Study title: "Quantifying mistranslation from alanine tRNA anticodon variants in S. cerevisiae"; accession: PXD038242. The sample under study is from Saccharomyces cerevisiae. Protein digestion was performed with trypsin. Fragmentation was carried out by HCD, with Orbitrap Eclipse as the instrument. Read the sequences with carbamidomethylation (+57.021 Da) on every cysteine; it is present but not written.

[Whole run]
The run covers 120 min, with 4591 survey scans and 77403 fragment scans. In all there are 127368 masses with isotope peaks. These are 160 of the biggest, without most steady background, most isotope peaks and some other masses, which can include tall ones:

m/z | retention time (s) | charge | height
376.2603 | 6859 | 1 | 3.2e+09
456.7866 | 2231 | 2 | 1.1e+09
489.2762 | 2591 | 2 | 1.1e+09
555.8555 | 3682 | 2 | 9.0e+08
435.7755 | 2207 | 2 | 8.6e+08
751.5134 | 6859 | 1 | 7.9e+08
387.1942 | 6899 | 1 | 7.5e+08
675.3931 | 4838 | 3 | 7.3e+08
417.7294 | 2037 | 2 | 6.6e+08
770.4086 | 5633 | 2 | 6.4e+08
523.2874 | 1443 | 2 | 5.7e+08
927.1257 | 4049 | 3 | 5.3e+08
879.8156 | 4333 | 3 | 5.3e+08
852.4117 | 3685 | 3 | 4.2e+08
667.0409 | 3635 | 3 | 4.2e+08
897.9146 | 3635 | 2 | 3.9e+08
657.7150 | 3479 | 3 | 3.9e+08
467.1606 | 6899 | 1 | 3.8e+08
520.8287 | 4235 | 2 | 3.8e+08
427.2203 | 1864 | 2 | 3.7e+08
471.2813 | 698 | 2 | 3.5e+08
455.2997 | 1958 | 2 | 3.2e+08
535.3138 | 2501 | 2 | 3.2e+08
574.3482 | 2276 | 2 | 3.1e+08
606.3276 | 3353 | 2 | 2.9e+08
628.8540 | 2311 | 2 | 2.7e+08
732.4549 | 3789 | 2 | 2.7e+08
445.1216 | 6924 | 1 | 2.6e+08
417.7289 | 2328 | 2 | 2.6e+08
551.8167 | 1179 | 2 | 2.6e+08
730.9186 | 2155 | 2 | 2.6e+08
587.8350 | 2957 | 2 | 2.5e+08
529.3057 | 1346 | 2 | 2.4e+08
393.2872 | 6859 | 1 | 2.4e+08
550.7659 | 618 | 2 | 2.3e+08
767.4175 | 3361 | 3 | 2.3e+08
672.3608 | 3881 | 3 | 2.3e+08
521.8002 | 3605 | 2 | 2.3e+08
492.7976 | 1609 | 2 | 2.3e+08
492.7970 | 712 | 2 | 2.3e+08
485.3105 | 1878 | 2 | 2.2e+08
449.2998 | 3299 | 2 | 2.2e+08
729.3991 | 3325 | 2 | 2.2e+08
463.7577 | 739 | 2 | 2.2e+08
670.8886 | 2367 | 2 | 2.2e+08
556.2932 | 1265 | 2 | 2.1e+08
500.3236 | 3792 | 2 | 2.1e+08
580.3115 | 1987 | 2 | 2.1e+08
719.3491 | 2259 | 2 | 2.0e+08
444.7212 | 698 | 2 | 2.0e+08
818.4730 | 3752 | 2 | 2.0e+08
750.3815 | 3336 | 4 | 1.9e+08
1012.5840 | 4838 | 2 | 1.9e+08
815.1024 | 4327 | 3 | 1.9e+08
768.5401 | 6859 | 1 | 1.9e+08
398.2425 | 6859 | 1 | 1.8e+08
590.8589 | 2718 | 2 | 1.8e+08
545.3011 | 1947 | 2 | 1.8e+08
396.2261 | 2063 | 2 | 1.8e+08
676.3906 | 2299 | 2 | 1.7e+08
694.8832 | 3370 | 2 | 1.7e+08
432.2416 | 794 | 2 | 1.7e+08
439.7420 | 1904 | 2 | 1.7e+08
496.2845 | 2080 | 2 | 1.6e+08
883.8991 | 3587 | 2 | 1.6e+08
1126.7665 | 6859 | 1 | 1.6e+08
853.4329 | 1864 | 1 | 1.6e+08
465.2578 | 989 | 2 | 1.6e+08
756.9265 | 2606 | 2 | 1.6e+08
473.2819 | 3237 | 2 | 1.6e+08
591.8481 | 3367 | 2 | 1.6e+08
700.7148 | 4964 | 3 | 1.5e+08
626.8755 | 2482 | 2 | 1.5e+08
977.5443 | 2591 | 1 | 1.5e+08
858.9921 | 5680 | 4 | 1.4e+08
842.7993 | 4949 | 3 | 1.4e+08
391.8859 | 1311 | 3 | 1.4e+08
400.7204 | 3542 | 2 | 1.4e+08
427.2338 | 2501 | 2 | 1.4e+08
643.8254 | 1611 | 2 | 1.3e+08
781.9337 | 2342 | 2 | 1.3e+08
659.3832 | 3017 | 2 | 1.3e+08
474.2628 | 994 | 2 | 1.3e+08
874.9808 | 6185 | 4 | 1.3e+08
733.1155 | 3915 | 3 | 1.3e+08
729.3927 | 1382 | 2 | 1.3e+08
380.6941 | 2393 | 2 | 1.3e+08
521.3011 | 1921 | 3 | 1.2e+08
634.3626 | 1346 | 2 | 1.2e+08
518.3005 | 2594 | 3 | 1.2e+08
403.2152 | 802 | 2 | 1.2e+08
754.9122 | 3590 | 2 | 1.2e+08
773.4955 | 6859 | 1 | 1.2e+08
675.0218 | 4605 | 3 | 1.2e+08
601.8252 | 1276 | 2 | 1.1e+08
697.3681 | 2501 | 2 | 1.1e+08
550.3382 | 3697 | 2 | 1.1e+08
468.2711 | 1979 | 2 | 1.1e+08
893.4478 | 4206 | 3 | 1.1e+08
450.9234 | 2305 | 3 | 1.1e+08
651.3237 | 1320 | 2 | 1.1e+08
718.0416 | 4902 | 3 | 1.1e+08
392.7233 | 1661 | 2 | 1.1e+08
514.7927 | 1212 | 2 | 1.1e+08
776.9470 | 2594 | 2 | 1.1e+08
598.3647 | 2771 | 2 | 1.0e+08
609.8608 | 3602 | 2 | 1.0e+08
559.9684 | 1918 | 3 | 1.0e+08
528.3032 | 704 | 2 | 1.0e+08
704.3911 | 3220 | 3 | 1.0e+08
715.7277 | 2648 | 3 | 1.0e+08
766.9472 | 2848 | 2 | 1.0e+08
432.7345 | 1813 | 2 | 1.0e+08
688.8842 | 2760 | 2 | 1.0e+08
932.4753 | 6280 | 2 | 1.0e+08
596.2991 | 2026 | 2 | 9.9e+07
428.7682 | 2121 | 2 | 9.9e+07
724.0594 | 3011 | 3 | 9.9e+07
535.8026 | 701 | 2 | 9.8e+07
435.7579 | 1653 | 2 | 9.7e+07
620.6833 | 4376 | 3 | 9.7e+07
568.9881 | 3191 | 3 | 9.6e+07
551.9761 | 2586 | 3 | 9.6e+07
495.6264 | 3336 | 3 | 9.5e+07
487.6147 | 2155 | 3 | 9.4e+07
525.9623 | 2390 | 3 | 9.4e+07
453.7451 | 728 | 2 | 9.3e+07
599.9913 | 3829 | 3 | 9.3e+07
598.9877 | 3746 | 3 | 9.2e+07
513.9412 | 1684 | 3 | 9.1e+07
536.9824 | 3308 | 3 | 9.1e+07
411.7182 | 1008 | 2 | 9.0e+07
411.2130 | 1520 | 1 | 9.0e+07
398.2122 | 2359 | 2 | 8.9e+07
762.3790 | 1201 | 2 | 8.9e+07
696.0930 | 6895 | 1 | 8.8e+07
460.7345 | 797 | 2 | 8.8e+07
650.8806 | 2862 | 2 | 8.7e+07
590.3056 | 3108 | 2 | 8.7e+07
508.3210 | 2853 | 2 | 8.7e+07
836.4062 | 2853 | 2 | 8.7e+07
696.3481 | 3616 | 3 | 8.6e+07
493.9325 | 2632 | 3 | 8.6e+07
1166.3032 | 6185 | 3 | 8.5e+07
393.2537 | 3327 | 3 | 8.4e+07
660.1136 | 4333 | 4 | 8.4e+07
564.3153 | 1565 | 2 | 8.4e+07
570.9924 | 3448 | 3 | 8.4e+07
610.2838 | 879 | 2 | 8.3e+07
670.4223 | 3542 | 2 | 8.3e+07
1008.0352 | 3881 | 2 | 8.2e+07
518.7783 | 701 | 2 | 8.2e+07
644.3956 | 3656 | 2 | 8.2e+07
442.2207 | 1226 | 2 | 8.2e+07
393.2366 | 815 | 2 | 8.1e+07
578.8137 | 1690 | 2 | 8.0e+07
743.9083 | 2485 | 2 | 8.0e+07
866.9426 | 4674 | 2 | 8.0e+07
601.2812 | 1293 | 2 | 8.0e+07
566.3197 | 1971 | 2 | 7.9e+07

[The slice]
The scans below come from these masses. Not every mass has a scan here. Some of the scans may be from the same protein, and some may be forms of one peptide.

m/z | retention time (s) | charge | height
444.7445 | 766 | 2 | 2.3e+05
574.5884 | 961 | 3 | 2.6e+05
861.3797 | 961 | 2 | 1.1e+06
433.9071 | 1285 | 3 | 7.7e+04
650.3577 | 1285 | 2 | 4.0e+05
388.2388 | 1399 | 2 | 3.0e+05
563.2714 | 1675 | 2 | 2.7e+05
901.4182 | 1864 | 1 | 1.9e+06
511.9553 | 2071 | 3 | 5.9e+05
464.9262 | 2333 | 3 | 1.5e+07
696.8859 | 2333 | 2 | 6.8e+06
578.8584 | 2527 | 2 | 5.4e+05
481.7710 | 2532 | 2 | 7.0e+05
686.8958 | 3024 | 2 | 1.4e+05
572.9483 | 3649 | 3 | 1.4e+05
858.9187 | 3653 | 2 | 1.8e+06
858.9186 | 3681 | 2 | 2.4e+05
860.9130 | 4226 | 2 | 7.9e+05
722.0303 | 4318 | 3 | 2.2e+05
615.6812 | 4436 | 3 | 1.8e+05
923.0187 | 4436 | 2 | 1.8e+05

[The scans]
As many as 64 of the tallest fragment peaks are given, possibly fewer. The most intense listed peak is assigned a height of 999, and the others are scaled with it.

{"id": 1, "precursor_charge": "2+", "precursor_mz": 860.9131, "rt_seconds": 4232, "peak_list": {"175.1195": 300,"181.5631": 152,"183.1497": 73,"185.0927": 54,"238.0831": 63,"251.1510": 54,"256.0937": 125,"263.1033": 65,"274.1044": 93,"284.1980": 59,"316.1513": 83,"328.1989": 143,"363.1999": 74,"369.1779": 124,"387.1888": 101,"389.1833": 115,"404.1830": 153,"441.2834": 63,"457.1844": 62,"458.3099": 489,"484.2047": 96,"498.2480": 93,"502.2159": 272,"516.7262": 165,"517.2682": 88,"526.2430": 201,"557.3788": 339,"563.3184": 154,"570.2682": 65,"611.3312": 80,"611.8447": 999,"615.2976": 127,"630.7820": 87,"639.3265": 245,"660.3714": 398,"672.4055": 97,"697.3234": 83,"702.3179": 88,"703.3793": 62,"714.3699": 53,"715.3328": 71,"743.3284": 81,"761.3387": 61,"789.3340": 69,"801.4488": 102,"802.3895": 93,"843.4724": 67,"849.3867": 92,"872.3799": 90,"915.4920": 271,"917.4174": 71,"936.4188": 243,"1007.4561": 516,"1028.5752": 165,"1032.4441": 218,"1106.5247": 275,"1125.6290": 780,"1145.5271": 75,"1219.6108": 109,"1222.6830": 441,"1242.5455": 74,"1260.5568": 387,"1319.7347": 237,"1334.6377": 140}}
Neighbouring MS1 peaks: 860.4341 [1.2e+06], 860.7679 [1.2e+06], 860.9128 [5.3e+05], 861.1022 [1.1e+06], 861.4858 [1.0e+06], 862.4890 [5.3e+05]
Peaks accounted for: 175.1195 y1, 363.1999 y3, 702.3179 y6, 849.3867 y7, 936.4188 y8, 1007.4561 y9, 1219.6108 y11, 1334.6377 y12, 274.1044 b3, 387.1888 b4, 502.2159 b5, 615.2976 b6, 714.3699 b7, 802.3895 y15-H2O(2+), 256.0937 b3-H2O, 369.1779 b4-H2O, 484.2047 b5-H2O, 284.1980 int LVA, 316.1513 int SLD
Call: [Acetyl]-GSSLDLVASFSHDSTR
Confidence: 0.99
Source protein: U3 small nucleolar RNA-associated protein 9 (UTP9, P38882)

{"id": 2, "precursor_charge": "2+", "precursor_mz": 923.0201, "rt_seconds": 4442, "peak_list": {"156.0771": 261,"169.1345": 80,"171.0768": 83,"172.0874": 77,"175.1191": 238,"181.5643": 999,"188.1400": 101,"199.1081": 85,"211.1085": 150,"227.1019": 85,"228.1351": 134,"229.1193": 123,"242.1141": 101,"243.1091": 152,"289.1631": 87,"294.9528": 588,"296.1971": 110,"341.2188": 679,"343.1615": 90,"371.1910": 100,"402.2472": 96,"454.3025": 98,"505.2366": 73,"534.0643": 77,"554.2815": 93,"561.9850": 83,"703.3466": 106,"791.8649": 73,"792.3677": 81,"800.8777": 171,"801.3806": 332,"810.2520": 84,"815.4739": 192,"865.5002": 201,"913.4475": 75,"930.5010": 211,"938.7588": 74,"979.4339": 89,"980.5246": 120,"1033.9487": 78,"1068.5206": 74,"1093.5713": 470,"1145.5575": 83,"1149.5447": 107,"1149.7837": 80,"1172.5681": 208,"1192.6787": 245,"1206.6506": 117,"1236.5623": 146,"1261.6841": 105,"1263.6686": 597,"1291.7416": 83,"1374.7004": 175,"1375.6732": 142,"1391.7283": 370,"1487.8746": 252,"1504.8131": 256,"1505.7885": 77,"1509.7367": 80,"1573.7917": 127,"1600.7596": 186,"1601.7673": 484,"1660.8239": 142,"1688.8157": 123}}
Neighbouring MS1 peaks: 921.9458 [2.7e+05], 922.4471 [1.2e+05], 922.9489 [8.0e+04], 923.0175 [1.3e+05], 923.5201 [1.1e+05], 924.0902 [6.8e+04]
Peaks accounted for: 175.1191 y1, 289.1631 y2, 402.2472 y3, 815.4739 y7, 930.5010 y8, 1093.5713 y9, 1206.6506 y10, 1263.6686 y11, 1391.7283 y12, 1504.8131 y13, 341.2188 b3, 454.3025 b4, 1374.7004 y12-NH3
Call: IGK[Acetyl]LQGLYDSVQVINR
Confidence: 0.98
Source protein: THO complex subunit MFT1 (MFT1, P33441)

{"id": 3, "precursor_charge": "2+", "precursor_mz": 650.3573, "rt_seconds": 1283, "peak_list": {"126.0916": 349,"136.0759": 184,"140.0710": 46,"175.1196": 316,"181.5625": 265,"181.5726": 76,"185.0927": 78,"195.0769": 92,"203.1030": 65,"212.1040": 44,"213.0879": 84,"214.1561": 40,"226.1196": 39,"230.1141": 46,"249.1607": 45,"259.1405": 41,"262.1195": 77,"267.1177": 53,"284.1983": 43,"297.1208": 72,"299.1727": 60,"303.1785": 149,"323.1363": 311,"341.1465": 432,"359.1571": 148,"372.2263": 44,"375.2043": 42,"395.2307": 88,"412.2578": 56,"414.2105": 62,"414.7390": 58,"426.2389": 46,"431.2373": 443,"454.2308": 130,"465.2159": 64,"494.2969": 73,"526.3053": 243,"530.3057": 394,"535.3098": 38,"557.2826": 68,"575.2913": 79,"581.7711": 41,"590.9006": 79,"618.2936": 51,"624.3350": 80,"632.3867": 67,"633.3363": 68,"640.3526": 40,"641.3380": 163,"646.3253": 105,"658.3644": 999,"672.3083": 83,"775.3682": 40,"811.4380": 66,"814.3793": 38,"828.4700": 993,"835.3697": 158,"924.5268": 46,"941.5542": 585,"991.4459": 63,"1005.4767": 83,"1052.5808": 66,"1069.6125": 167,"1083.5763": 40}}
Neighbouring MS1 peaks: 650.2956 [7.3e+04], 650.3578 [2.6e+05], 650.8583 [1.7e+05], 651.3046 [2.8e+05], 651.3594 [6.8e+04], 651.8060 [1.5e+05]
Peaks accounted for: 175.1196 y1, 303.1785 y2, 431.2373 y3, 530.3057 y4, 658.3644 y5, 828.4700 y6, 414.7390 y6(2+), 941.5542 y7, 1069.6125 y8, 535.3098 y8(2+), 359.1571 b3, 414.2105 y3-NH3, 811.4380 y6-NH3, 924.5268 y7-NH3, 1052.5808 y8-NH3, 213.0879 b2-H2O, 341.1465 b3-H2O, 454.2308 b4-H2O, 624.3350 b5-H2O, 426.2389 b7-H2O(2+), 203.1030 a2, 212.1040 int TQ-H2O, 230.1141 int TQ, 284.1983 int LK[Acetyl], 299.1727 int K[Acetyl]Q, 412.2578 int QLK[Acetyl], 126.0916 imm(K(ac)-NH3)
Call: ETQLK[Acetyl]QVQQR
Confidence: 0.99
Source protein: U3 small nucleolar RNA-associated protein 11 (UTP11, P34247)

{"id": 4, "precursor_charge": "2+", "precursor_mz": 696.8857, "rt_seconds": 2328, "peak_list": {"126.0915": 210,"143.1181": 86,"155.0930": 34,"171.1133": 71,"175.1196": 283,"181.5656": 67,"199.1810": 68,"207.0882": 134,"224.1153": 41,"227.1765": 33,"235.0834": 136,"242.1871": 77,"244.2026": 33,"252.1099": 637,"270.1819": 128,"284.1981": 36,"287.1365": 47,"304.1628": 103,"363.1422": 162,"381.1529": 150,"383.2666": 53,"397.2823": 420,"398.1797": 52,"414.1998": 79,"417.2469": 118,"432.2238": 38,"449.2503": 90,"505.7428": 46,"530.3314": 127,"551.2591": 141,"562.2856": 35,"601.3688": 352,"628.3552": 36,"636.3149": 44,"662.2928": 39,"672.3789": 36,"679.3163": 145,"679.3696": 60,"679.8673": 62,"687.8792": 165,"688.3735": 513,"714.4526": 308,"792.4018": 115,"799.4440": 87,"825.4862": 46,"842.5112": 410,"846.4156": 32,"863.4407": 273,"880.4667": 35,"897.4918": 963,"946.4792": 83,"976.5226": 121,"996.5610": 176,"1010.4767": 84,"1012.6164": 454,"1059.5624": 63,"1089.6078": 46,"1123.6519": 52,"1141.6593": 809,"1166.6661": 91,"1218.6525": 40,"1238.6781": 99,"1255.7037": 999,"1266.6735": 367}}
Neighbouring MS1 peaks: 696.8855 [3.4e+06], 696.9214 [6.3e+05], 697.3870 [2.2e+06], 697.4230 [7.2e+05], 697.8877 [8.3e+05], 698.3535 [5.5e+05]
Peaks accounted for: 175.1196 y1, 304.1628 y2, 417.2469 y3, 530.3314 y4, 601.3688 y5, 714.4526 y6, 842.5112 y7, 1012.6164 y8, 1141.6593 y9, 1255.7037 y10, 628.3552 y10(2+), 252.1099 b2, 381.1529 b3, 551.2591 b4, 679.3163 b5, 792.4018 b6, 863.4407 b7, 432.2238 b7(2+), 976.5226 b8, 1089.6078 b9, 1218.6525 b10, 287.1365 y2-NH3, 825.4862 y7-NH3, 1123.6519 y9-H2O, 1238.6781 y10-NH3, 235.0834 b2-NH3, 363.1422 b3-H2O, 662.2928 b5-NH3, 846.4156 b7-NH3, 224.1153 a2, 687.8792 precursor-H2O(2+), 688.3735 precursor-NH3(2+), 199.1810 int LI-CO, 227.1765 int LI, 414.1998 int NEK[Acetyl], 126.0915 imm(K(ac)-NH3), 143.1181 imm(K(ac))
Call: HNEK[Acetyl]QIALIER
Confidence: 0.99
Source protein: Aminopeptidase Y (APE3, P37302)

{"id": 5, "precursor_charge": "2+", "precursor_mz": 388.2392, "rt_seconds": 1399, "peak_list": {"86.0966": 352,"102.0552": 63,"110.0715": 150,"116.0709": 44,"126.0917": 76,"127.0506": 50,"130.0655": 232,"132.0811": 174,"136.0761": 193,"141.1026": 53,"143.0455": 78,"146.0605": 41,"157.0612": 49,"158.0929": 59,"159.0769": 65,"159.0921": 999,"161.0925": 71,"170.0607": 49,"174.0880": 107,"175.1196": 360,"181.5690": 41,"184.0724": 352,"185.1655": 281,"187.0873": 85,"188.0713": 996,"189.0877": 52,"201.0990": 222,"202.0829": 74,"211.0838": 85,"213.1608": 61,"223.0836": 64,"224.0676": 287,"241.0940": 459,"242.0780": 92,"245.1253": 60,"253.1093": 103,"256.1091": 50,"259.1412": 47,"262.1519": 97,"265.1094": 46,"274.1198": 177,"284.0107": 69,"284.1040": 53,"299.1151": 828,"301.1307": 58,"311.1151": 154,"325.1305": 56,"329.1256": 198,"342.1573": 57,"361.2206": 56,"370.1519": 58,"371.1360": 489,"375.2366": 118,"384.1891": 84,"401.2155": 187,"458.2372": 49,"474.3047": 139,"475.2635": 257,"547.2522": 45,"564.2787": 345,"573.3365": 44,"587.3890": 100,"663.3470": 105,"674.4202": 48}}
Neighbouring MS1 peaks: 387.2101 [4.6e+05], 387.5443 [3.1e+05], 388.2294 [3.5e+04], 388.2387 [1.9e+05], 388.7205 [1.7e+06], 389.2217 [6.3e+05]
Peaks accounted for: 175.1196 y1, 375.2366 y3, 474.3047 y4, 587.3890 y5, 674.4202 y6, 189.0877 b2, 158.0929 y1-NH3, 259.1412 y2-NH3, 161.0925 a2, 86.0966 imm(L/I)
Call: TSLVVTR
Confidence: 0.90
Source protein: THO complex subunit MFT1 (MFT1, P33441)

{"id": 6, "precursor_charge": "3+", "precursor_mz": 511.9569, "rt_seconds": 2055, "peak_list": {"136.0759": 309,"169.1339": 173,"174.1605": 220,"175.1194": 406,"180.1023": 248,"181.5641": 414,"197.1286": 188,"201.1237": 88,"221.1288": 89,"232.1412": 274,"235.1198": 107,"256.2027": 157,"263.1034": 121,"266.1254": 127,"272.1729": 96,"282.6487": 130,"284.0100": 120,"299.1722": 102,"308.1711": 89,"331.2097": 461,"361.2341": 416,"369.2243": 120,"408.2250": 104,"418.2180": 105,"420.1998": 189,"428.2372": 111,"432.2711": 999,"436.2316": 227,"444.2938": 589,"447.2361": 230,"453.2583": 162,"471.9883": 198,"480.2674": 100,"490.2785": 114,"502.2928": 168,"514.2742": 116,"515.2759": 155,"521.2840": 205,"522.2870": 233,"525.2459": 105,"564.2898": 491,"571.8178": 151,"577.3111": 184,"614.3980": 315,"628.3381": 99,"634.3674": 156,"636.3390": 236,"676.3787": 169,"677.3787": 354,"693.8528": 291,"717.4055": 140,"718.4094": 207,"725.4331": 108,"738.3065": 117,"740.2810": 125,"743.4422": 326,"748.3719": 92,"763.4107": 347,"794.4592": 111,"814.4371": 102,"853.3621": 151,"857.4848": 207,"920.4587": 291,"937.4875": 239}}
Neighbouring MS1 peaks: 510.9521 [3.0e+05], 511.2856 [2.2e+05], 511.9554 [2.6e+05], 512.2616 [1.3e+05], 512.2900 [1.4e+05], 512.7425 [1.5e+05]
Peaks accounted for: 175.1194 y1, 232.1412 y2, 331.2097 y3, 444.2938 y4, 614.3980 y5, 743.4422 y6, 857.4848 y7, 266.1254 b2, 436.2316 b3, 564.2898 b4, 282.6487 b4(2+), 677.3787 b5, 920.4587 b7, 725.4331 y6-H2O, 418.2180 b3-H2O
Call: HQK[Acetyl]QLNEK[Acetyl]LVGR
Confidence: 0.90
Source protein: Condensin complex subunit 1 (YCS4, Q06156)

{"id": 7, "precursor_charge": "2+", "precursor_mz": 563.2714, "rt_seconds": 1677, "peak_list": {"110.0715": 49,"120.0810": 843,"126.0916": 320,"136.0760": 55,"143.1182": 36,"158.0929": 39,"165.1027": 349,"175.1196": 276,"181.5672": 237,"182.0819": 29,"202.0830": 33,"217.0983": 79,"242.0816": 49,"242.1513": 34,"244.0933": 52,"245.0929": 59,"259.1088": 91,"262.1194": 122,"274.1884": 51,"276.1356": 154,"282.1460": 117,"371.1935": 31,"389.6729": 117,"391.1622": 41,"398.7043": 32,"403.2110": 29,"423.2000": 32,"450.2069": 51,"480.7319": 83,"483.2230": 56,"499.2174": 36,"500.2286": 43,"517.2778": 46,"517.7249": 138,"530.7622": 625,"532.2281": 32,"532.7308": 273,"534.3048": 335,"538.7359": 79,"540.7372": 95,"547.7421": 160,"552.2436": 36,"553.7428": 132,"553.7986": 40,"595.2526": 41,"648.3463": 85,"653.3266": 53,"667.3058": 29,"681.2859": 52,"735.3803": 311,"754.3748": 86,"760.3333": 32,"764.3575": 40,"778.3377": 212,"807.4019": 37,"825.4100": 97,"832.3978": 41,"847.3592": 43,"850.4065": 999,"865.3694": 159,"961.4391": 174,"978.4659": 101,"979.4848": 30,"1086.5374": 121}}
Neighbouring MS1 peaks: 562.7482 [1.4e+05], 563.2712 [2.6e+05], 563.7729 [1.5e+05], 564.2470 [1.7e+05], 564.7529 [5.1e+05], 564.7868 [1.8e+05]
Peaks accounted for: 175.1196 y1, 274.1884 y2, 534.3048 y4, 648.3463 y5, 735.3803 y6, 850.4065 y7, 978.4659 y8, 276.1356 b2, 391.1622 b3, 158.0929 y1-NH3, 517.2778 y4-NH3, 832.3978 y7-H2O, 961.4391 y8-NH3, 480.7319 y8-H2O(2+), 259.1088 b2-NH3, 202.0830 int SN, 244.0933 int QD, 120.0810 imm(F), 136.0760 imm(Y)
Call: FQDSNPYVR
Confidence: 0.99
Source protein: Condensin complex subunit 1 (YCS4, Q06156)

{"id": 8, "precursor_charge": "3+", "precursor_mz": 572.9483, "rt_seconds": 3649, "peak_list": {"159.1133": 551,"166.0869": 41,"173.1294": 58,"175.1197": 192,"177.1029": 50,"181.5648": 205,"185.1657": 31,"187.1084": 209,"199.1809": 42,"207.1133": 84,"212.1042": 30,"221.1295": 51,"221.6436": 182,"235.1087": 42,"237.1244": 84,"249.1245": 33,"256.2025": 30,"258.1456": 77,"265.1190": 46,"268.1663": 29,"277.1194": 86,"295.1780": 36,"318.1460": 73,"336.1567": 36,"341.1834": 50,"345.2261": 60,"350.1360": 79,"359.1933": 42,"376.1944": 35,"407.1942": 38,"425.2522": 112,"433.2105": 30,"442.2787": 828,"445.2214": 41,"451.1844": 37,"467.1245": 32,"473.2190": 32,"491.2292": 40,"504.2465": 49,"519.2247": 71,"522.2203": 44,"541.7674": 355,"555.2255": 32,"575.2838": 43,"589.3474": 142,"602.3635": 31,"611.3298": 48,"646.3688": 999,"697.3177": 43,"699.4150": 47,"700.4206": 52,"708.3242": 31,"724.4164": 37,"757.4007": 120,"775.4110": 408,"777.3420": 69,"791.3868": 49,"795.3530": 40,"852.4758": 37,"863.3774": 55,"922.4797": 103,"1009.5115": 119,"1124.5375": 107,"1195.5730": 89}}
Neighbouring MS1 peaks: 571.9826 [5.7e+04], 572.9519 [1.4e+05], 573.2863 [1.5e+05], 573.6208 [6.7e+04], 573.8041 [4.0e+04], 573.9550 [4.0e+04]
Peaks accounted for: 175.1197 y1, 345.2261 y2, 442.2787 y3, 221.6436 y3(2+), 589.3474 y4, 295.1780 y4(2+), 646.3688 y5, 775.4110 y6, 922.4797 y7, 1009.5115 y8, 1124.5375 y9, 1195.5730 y10, 187.1084 b2, 258.1456 b3, 359.1933 b4, 708.3242 b7, 795.3530 b8, 425.2522 y3-NH3, 757.4007 y6-H2O, 341.1834 b4-H2O, 504.2465 b5-H2O, 575.2838 b6-H2O, 777.3420 b8-H2O, 159.1133 a2, 207.1133 int YA-CO, 235.1087 int YA, 237.1244 int TY-CO, 249.1245 int FE-CO, 265.1190 int TY, 268.1663 int PK[Acetyl], 277.1194 int FE, 318.1460 int ATY-H2O, 336.1567 int ATY, 350.1360 int YAD, 407.1942 int ATYA, 451.1844 int TYAD
Call: SVATYADSFEGFPK[Acetyl]R
Confidence: 0.99
Source protein: Aminopeptidase Y (APE3, P37302)

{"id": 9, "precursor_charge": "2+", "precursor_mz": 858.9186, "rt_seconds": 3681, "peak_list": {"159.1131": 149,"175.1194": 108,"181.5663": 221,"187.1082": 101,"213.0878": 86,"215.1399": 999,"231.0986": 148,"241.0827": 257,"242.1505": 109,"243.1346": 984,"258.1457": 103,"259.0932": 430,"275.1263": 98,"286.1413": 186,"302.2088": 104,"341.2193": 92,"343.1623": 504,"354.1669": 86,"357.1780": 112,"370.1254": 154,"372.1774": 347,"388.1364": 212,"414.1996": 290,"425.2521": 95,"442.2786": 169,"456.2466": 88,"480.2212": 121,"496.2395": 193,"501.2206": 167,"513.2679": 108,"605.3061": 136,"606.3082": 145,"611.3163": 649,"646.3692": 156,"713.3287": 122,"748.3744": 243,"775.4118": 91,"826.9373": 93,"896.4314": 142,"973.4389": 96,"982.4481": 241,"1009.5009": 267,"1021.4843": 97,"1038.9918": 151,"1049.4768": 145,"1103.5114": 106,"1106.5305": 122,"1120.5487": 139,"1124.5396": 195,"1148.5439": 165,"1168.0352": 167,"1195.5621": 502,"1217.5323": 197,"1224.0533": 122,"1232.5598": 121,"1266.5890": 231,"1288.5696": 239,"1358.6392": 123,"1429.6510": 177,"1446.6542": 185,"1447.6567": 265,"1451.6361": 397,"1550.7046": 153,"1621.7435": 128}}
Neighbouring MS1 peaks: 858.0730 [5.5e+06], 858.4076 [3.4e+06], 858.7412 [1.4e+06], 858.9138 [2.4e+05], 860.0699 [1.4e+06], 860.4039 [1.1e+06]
The same neutral mass as scan 8, in a different charge state. Shared peaks include scan 8's b2, b3, y1, y3, y5, y6 and y9.
Peaks accounted for: 175.1194 y1, 442.2786 y3, 646.3692 y5, 775.4118 y6, 1124.5396 y9, 1358.6392 y11, 187.1082 b2, 258.1457 b3, 425.2521 y3-NH3, 1106.5305 y9-H2O, 159.1131 a2
Call: SVATYADSFEGFPK[Acetyl]R
Confidence: 0.99
Source protein: Aminopeptidase Y (APE3, P37302)

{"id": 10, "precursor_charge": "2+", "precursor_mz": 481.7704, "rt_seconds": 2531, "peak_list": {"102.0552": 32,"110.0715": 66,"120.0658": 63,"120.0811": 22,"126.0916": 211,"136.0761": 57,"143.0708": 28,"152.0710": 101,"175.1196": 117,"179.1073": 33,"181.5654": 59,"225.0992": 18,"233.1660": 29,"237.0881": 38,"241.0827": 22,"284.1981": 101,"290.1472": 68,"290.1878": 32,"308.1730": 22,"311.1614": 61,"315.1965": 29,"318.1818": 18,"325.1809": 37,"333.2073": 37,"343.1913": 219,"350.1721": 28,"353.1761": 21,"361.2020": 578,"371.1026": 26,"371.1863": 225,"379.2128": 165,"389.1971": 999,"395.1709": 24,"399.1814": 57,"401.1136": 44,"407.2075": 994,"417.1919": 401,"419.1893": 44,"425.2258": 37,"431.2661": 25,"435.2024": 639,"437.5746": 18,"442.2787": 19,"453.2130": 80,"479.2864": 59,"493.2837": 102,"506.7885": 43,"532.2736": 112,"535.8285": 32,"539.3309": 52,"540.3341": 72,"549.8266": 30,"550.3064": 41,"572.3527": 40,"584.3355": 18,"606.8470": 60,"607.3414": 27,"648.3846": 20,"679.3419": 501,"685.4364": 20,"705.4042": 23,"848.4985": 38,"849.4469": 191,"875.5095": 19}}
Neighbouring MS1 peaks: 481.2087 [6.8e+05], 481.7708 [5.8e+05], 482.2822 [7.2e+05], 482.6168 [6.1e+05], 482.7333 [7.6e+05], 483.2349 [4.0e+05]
Peaks accounted for: 175.1196 y1, 290.1472 y2, 419.1893 y3, 532.2736 y4, 679.3419 y5, 849.4469 y6, 425.2258 y6(2+), 284.1981 b2, 431.2661 b3, 102.0552 imm(E), 120.0811 imm(F), 126.0916 imm(K(ac)-NH3)
Call: IK[Acetyl]FIEDR
Confidence: 0.95
Source protein: Activator of SKN7 protein 10 (ASK10, P48361)

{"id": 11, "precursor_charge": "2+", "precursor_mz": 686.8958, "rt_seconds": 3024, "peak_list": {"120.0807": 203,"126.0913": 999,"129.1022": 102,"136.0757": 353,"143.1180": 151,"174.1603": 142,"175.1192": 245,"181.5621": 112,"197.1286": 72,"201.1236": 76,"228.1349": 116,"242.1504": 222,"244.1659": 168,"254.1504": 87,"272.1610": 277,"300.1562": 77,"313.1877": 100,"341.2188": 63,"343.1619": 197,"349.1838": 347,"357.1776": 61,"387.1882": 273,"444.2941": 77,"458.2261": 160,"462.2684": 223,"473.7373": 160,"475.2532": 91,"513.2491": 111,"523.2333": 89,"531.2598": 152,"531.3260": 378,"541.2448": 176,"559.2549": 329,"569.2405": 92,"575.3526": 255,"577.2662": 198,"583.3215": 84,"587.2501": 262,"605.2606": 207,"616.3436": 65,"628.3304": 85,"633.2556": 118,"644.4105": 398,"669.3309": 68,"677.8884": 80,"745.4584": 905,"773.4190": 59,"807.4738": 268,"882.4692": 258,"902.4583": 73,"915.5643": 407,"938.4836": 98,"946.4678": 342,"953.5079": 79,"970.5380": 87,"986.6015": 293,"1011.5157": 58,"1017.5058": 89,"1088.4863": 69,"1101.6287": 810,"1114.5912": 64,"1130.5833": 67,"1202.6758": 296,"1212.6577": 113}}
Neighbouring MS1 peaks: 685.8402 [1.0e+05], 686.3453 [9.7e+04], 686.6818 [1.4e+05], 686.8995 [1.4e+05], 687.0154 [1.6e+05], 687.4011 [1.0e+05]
Peaks accounted for: 175.1192 y1, 349.1838 y3, 462.2684 y4, 575.3526 y5, 745.4584 y7, 915.5643 y8, 986.6015 y9, 1101.6287 y10, 1202.6758 y11, 272.1610 b2, 387.1882 b3, 458.2261 b4, 628.3304 b5, 254.1504 b2-H2O, 143.1180 a1, 244.1659 a2, 677.8884 precursor-H2O(2+), 341.2188 int K[Acetyl]GL, 357.1776 int DAK[Acetyl], 126.0913 imm(K(ac)-NH3)
Call: K[Acetyl]TDAK[Acetyl]GLLISSR
Confidence: 0.90
Source protein: U3 small nucleolar RNA-associated protein 11 (UTP11, P34247)

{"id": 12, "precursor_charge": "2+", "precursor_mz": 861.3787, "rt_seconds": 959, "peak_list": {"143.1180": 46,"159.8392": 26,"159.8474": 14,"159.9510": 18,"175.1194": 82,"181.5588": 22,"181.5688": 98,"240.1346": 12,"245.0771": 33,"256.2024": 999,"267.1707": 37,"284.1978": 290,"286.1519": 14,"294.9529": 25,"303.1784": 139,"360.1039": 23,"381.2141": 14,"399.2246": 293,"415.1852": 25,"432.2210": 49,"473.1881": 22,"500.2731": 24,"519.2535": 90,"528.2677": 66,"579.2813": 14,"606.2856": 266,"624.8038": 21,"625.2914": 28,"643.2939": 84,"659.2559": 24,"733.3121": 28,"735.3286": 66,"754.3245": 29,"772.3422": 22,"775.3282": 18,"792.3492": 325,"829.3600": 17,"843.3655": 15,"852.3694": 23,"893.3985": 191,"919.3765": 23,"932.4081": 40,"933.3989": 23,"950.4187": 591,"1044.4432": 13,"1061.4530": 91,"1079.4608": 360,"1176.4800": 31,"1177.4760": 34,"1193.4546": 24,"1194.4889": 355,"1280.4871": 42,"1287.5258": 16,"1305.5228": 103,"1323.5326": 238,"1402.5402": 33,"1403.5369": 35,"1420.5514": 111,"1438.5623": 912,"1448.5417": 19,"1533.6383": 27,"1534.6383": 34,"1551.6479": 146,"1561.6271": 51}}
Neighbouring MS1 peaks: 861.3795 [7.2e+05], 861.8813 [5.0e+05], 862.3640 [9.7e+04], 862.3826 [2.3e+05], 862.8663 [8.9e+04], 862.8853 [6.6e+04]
Peaks accounted for: 175.1194 y1, 303.1784 y2, 432.2210 y3, 519.2535 y4, 606.2856 y5, 735.3286 y6, 792.3492 y7, 893.3985 y8, 950.4187 y9, 1079.4608 y10, 1194.4889 y11, 1323.5326 y12, 1438.5623 y13, 1551.6479 y14, 284.1978 b2, 399.2246 b3, 528.2677 b4, 643.2939 b5, 772.3422 b6, 829.3600 b7, 415.1852 b7(2+), 286.1519 y2-NH3, 775.3282 y7-NH3, 932.4081 y9-H2O, 933.3989 y9-NH3, 1061.4530 y10-H2O, 1176.4800 y11-H2O, 1305.5228 y12-H2O, 1420.5514 y13-H2O, 1533.6383 y14-H2O, 267.1707 b2-NH3, 381.2141 b3-H2O, 754.3245 b6-H2O, 1402.5402 b13-NH3, 143.1180 a1, 256.2024 a2, 500.2731 a4, 852.3694 precursor-H2O(2+), 245.0771 int DE, 360.1039 int DED, 473.1881 int LDED, 1177.4760 y11-H2O isotope, 1403.5369 b13-NH3 isotope, 1534.6383 y14-H2O isotope
Call: K[Acetyl]LDEDEGTGESSEQR
Confidence: 0.98
Source protein: U3 small nucleolar RNA-associated protein 9 (UTP9, P38882)

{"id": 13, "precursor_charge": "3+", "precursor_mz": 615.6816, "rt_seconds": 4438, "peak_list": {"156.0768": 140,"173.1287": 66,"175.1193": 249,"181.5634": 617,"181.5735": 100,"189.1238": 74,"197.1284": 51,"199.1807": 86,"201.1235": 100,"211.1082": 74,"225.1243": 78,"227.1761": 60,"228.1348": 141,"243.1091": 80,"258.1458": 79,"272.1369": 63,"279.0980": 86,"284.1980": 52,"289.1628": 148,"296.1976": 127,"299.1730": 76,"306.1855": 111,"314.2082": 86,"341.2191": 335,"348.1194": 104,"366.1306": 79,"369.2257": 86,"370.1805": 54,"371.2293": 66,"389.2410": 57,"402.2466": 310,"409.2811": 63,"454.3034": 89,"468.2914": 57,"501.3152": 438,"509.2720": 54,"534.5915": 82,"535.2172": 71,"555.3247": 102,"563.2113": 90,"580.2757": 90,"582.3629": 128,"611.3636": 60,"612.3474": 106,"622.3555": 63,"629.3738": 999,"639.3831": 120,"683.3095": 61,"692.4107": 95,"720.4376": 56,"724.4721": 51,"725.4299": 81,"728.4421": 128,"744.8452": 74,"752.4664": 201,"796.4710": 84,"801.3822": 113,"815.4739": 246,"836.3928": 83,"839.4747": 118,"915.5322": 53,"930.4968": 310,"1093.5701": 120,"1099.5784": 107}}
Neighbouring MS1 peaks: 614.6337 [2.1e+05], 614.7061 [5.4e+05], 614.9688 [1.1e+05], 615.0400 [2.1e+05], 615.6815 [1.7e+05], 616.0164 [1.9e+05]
The same neutral mass as scan 2, at another charge and at about the same time. The peaks in common include that scan's b3, b4, y1, y2, y3, y7, y8 and y9.
Peaks accounted for: 175.1193 y1, 289.1628 y2, 402.2466 y3, 501.3152 y4, 629.3738 y5, 728.4421 y6, 815.4739 y7, 930.4968 y8, 1093.5701 y9, 341.2191 b3, 454.3034 b4, 582.3629 b5, 639.3831 b6, 752.4664 b7, 915.5322 b8, 272.1369 y2-NH3, 612.3474 y5-NH3, 622.3555 b6-NH3, 1099.5784 b10-H2O, 724.4721 a7, 228.1348 int GK[Acetyl], 279.0980 int YD, 284.1980 int K[Acetyl]L, 299.1730 int LQG, 348.1194 int YDS-H2O, 366.1306 int YDS
Call: IGK[Acetyl]LQGLYDSVQVINR
Confidence: 0.75
Other candidates: [Acetyl]-IGKLQGLYDSVQVINR 0.20
Source protein: THO complex subunit MFT1 (MFT1, P33441)

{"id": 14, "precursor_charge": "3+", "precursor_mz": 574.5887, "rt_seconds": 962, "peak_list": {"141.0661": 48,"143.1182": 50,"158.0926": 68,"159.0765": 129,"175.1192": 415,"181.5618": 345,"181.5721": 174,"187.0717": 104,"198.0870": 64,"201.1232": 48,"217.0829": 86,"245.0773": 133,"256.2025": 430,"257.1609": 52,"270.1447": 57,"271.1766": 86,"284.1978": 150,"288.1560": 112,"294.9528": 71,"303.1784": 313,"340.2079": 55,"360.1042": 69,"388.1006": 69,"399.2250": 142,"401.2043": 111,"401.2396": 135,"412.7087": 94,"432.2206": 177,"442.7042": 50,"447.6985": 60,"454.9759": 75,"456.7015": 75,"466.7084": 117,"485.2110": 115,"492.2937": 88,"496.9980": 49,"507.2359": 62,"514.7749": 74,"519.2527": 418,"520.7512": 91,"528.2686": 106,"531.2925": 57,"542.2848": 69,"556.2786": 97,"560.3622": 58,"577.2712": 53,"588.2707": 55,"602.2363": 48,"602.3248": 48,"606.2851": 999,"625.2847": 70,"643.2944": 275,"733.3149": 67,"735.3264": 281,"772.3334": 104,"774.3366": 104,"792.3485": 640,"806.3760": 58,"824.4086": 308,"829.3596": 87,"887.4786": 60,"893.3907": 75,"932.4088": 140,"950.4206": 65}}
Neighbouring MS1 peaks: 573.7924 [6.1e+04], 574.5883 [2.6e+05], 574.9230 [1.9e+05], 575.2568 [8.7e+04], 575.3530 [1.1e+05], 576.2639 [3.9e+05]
Same neutral mass as scan 12, at another charge and at about the same time. Shared peaks include that scan's y2, y3, y4, y5, y6, y7, y8 and y9.
Peaks accounted for: 175.1192 y1, 303.1784 y2, 432.2206 y3, 519.2527 y4, 606.2851 y5, 735.3264 y6, 792.3485 y7, 893.3907 y8, 950.4206 y9, 284.1978 b2, 399.2250 b3, 528.2686 b4, 643.2944 b5, 772.3334 b6, 829.3596 b7, 158.0926 y1-NH3, 588.2707 y5-H2O, 774.3366 y7-H2O, 932.4088 y9-H2O, 466.7084 y9-H2O(2+), 625.2847 b5-H2O, 456.7015 b8-H2O(2+), 485.2110 b9-H2O(2+), 143.1182 a1, 256.2025 a2, 141.0661 int GT-H2O, 159.0765 int GT, 187.0717 int EG, 217.0829 int ES, 245.0773 int DE, 360.1042 int DED
Call: K[Acetyl]LDEDEGTGESSEQR
Confidence: 0.90
Other candidates: [Acetyl]-KLDEDEGTGESSEQR 0.05
Source protein: U3 small nucleolar RNA-associated protein 9 (UTP9, P38882)

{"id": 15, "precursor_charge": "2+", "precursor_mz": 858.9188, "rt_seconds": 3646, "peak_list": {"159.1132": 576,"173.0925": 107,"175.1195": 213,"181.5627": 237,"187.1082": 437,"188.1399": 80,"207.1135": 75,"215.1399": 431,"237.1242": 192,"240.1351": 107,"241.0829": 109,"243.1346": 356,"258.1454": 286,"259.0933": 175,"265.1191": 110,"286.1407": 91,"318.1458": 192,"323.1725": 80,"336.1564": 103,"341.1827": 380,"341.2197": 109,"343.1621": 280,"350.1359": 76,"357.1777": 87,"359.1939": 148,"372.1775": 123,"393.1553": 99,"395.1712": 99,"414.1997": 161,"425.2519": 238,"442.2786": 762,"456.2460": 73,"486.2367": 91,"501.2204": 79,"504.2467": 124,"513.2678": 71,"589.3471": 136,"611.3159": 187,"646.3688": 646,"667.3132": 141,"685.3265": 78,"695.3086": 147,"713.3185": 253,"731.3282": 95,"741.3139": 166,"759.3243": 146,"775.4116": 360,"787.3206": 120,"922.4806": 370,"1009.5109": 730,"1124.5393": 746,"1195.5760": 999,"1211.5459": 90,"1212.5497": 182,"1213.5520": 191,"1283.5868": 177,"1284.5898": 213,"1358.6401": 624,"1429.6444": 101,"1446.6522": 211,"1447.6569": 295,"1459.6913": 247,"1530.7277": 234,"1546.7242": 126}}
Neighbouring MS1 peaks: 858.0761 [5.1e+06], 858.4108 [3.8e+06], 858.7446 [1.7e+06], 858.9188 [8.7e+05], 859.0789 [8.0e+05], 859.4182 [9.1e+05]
Same neutral mass as scan 8, in a different charge state and at about the same time. The peaks in common include that scan's y3, y4, y5, y6, y7, y8, y9 and y10.
Peaks accounted for: 175.1195 y1, 442.2786 y3, 589.3471 y4, 646.3688 y5, 775.4116 y6, 922.4806 y7, 1009.5109 y8, 1124.5393 y9, 1195.5760 y10, 1358.6401 y11, 1459.6913 y12, 1530.7277 y13, 187.1082 b2, 258.1454 b3, 359.1939 b4, 425.2519 y3-NH3, 240.1351 b3-H2O, 341.1827 b4-H2O, 504.2467 b5-H2O, 159.1132 a2, 173.0925 int AT, 237.1242 int TY-CO, 265.1191 int TY, 318.1458 int ATY-H2O, 336.1564 int ATY, 350.1359 int YAD
Call: SVATYADSFEGFPK[Acetyl]R
Confidence: 0.99
Source protein: Aminopeptidase Y (APE3, P37302)

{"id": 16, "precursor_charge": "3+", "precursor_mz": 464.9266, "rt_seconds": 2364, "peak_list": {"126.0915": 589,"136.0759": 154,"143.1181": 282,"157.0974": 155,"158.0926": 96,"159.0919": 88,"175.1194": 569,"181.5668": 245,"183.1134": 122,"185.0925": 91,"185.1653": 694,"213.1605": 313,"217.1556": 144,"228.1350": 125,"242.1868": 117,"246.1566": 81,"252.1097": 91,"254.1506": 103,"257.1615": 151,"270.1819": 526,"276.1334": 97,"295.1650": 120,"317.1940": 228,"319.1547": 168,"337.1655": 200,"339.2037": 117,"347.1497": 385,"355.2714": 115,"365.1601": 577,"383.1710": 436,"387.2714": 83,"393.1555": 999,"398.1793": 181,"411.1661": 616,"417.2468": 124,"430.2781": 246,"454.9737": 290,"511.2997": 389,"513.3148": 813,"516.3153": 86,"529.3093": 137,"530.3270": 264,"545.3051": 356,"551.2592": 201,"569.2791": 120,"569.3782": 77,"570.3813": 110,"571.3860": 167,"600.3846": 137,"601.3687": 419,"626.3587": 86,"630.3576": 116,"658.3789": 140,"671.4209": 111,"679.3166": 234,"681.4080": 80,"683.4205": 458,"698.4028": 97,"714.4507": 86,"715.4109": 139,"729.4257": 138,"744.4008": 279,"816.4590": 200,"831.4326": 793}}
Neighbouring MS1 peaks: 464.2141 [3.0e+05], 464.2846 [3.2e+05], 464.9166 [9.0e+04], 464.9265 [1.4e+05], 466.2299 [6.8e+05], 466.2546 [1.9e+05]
The same neutral mass as scan 4, in a different charge state. The peaks in common include scan 4's b2, b4, b5, y1, y3, y4, y5 and y6.
Peaks accounted for: 175.1194 y1, 417.2468 y3, 530.3270 y4, 601.3687 y5, 714.4507 y6, 252.1097 b2, 551.2592 b4, 276.1334 b4(2+), 679.3166 b5, 545.3051 b9(2+), 158.0926 y1-NH3, 126.0915 imm(K(ac)-NH3), 143.1181 imm(K(ac))
Call: HNEK[Acetyl]QIALIER
Confidence: 0.99
Source protein: Aminopeptidase Y (APE3, P37302)

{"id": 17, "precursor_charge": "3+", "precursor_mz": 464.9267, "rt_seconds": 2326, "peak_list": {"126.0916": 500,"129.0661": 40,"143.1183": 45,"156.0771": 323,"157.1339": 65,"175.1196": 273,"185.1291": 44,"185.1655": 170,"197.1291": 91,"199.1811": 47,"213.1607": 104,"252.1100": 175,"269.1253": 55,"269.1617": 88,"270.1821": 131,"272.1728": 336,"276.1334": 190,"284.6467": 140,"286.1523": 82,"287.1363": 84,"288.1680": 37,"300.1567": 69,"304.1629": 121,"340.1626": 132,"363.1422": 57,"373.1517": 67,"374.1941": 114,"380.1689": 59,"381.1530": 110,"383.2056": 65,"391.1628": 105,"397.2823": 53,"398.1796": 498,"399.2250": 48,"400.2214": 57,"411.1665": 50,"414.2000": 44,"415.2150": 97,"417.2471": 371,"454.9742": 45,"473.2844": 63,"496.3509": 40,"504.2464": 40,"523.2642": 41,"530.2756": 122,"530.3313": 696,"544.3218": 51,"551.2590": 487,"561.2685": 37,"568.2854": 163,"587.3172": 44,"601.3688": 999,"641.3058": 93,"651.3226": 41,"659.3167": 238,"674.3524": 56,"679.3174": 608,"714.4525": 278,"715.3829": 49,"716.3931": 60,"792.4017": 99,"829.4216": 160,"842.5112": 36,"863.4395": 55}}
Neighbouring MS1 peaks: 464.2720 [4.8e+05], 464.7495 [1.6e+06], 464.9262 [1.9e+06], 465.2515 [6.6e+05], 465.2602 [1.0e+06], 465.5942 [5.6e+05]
The same precursor as scan 16. Shared peaks include scan 16's b4, b4(2+), b5, y1, y3, y4, y5 and y6.
Peaks accounted for: 175.1196 y1, 304.1629 y2, 417.2471 y3, 530.3313 y4, 601.3688 y5, 714.4525 y6, 842.5112 y7, 252.1100 b2, 381.1530 b3, 551.2590 b4, 276.1334 b4(2+), 679.3174 b5, 340.1626 b5(2+), 792.4017 b6, 863.4395 b7, 286.1523 y2-H2O, 287.1363 y2-NH3, 400.2214 y3-NH3, 363.1422 b3-H2O, 523.2642 a4, 651.3226 a5, 157.1339 int IA-CO, 185.1291 int IA, 300.1567 int EK[Acetyl], 414.2000 int NEK[Acetyl], 126.0916 imm(K(ac)-NH3), 143.1183 imm(K(ac))
Call: HNEK[Acetyl]QIALIER
Confidence: 0.99
Source protein: Aminopeptidase Y (APE3, P37302)

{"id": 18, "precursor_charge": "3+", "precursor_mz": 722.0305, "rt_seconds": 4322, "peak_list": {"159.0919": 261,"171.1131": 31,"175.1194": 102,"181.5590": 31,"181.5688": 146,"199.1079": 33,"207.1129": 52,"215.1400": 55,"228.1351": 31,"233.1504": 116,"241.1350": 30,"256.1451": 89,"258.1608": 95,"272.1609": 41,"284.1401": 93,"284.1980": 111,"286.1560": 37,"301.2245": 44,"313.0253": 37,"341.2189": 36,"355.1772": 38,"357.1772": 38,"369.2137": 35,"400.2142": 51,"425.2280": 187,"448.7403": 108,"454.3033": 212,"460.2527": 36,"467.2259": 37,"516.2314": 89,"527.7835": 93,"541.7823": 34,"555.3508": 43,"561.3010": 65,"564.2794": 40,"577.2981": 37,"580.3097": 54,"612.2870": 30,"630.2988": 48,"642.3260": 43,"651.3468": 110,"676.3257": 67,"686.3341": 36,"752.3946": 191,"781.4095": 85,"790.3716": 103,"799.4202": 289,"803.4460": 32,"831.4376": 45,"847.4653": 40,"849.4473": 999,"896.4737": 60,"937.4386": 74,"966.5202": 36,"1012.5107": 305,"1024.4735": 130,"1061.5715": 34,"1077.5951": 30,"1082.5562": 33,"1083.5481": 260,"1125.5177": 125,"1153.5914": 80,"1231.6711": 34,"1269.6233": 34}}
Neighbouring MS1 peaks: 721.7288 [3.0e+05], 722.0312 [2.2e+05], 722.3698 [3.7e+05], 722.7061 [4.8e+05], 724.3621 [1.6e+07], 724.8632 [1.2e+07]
Peaks accounted for: 175.1194 y1, 460.2527 y3, 561.3010 y4, 676.3257 y5, 790.3716 y6, 937.4386 y7, 1024.4735 y8, 1125.5177 y9, 286.1560 b2, 642.3260 b5, 258.1608 a2, 159.0919 imm(W)
Call: WVQDLK[Acetyl]NLTSFNDTK[Acetyl]DR
Confidence: 0.90
Source protein: Activator of SKN7 protein 10 (ASK10, P48361)

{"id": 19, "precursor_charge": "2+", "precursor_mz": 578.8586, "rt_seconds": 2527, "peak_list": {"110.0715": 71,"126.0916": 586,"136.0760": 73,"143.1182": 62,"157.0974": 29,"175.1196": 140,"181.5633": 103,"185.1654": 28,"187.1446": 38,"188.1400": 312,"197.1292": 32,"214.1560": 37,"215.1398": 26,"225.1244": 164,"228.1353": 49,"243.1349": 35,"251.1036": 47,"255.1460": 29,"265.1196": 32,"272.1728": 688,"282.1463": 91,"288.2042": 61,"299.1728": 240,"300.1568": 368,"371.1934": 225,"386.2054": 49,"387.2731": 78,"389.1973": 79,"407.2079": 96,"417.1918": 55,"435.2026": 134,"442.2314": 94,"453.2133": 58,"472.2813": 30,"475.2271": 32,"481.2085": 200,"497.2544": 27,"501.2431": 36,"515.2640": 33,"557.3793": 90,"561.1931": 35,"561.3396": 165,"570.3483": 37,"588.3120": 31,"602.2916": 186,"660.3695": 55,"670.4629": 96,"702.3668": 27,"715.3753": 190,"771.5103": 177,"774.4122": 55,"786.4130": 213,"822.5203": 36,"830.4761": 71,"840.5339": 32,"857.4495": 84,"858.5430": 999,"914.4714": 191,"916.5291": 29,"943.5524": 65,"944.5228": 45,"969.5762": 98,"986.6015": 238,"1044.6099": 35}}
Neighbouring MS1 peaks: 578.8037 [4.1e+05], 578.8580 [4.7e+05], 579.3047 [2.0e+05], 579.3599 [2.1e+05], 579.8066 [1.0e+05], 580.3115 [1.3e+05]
Peaks accounted for: 175.1196 y1, 288.2042 y2, 387.2731 y3, 557.3793 y4, 670.4629 y5, 771.5103 y6, 858.5430 y7, 986.6015 y8, 299.1728 b2, 386.2054 b3, 840.5339 y7-H2O, 969.5762 y8-NH3, 282.1463 b2-NH3, 143.1182 a1, 570.3483 precursor-NH3(2+), 472.2813 int STLK[Acetyl], 126.0916 imm(K(ac)-NH3)
Call: K[Acetyl]QSTLK[Acetyl]VLR
Confidence: 0.90
Source protein: U3 small nucleolar RNA-associated protein 11 (UTP11, P34247)

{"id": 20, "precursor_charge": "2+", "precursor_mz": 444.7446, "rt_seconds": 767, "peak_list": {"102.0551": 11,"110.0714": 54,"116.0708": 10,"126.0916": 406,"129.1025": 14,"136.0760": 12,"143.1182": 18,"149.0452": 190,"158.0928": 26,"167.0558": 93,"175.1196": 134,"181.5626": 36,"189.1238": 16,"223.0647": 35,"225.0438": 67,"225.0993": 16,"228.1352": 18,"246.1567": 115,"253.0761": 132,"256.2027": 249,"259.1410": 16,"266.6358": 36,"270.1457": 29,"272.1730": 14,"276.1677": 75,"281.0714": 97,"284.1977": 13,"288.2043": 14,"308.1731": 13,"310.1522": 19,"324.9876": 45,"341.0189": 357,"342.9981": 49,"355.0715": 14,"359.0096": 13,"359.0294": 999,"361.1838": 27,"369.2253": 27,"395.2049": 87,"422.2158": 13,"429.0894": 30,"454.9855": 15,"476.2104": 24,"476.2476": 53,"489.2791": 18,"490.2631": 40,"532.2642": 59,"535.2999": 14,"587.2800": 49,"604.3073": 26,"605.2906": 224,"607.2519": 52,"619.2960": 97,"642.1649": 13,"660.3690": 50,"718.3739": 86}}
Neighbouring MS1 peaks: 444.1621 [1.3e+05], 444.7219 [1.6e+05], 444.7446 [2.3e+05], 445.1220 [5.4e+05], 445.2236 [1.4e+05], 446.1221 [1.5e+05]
Peaks accounted for: 175.1196 y1, 276.1677 y2, 476.2476 y4, 605.2906 y5, 718.3739 y6, 284.1977 b2, 158.0928 y1-NH3, 259.1410 y2-NH3, 587.2800 y5-H2O, 143.1182 a1, 256.2027 a2, 102.0551 imm(E), 126.0916 imm(K(ac)-NH3)
Call: K[Acetyl]IEAETR
Confidence: 0.99
Source protein: Condensin complex subunit 1 (YCS4, Q06156)

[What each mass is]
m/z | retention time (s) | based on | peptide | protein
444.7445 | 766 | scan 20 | K[Acetyl]IEAETR | YCS4
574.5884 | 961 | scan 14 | K[Acetyl]LDEDEGTGESSEQR (site uncertain) | UTP9
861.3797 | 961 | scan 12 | K[Acetyl]LDEDEGTGESSEQR | UTP9
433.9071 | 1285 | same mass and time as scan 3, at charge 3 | ETQLK[Acetyl]QVQQR | UTP11
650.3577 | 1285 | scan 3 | ETQLK[Acetyl]QVQQR | UTP11
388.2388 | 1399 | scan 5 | TSLVVTR | MFT1
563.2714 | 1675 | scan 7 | FQDSNPYVR | YCS4
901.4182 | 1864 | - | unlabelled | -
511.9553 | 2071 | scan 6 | HQK[Acetyl]QLNEK[Acetyl]LVGR | YCS4
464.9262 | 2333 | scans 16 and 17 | HNEK[Acetyl]QIALIER | APE3
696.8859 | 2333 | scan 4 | HNEK[Acetyl]QIALIER | APE3
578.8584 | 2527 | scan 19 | K[Acetyl]QSTLK[Acetyl]VLR | UTP11
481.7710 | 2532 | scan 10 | IK[Acetyl]FIEDR | ASK10
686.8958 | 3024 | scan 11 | K[Acetyl]TDAK[Acetyl]GLLISSR | UTP11
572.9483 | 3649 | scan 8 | SVATYADSFEGFPK[Acetyl]R | APE3
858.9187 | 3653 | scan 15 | SVATYADSFEGFPK[Acetyl]R | APE3
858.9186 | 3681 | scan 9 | SVATYADSFEGFPK[Acetyl]R | APE3
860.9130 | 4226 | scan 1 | [Acetyl]-GSSLDLVASFSHDSTR | UTP9
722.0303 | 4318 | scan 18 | WVQDLK[Acetyl]NLTSFNDTK[Acetyl]DR | ASK10
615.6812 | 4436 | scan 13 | IGK[Acetyl]LQGLYDSVQVINR (site uncertain) | MFT1
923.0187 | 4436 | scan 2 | IGK[Acetyl]LQGLYDSVQVINR | MFT1

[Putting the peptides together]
- Scans 1, 12 and 14: 2 peptides of U3 small nucleolar RNA-associated protein 9 (UTP9, P38882). These scans cover residues 2-17 and 83-97 of its 575 residues.
- Scans 2, 5 and 13: 2 peptides of THO complex subunit MFT1 (MFT1, P33441). These scans cover residues 121-136 and 146-152 of its 392 residues.
- Scans 3, 11 and 19: 3 peptides of U3 small nucleolar RNA-associated protein 11 (UTP11, P34247). These scans cover residues 44-52, 71-82 and 208-217 of its 250 residues.
- Scans 4, 8, 9, 15, 16 and 17: 2 peptides of Aminopeptidase Y (APE3, P37302). These scans cover residues 200-210 and 496-510 of its 537 residues.
- Scans 6, 7 and 20: 3 peptides of Condensin complex subunit 1 (YCS4, Q06156). These scans cover residues 367-375, 872-878 and 1123-1134 of its 1176 residues.
- Scans 10 and 18: 2 peptides of Activator of SKN7 protein 10 (ASK10, P48361). These scans cover residues 711-734 of its 1146 residues.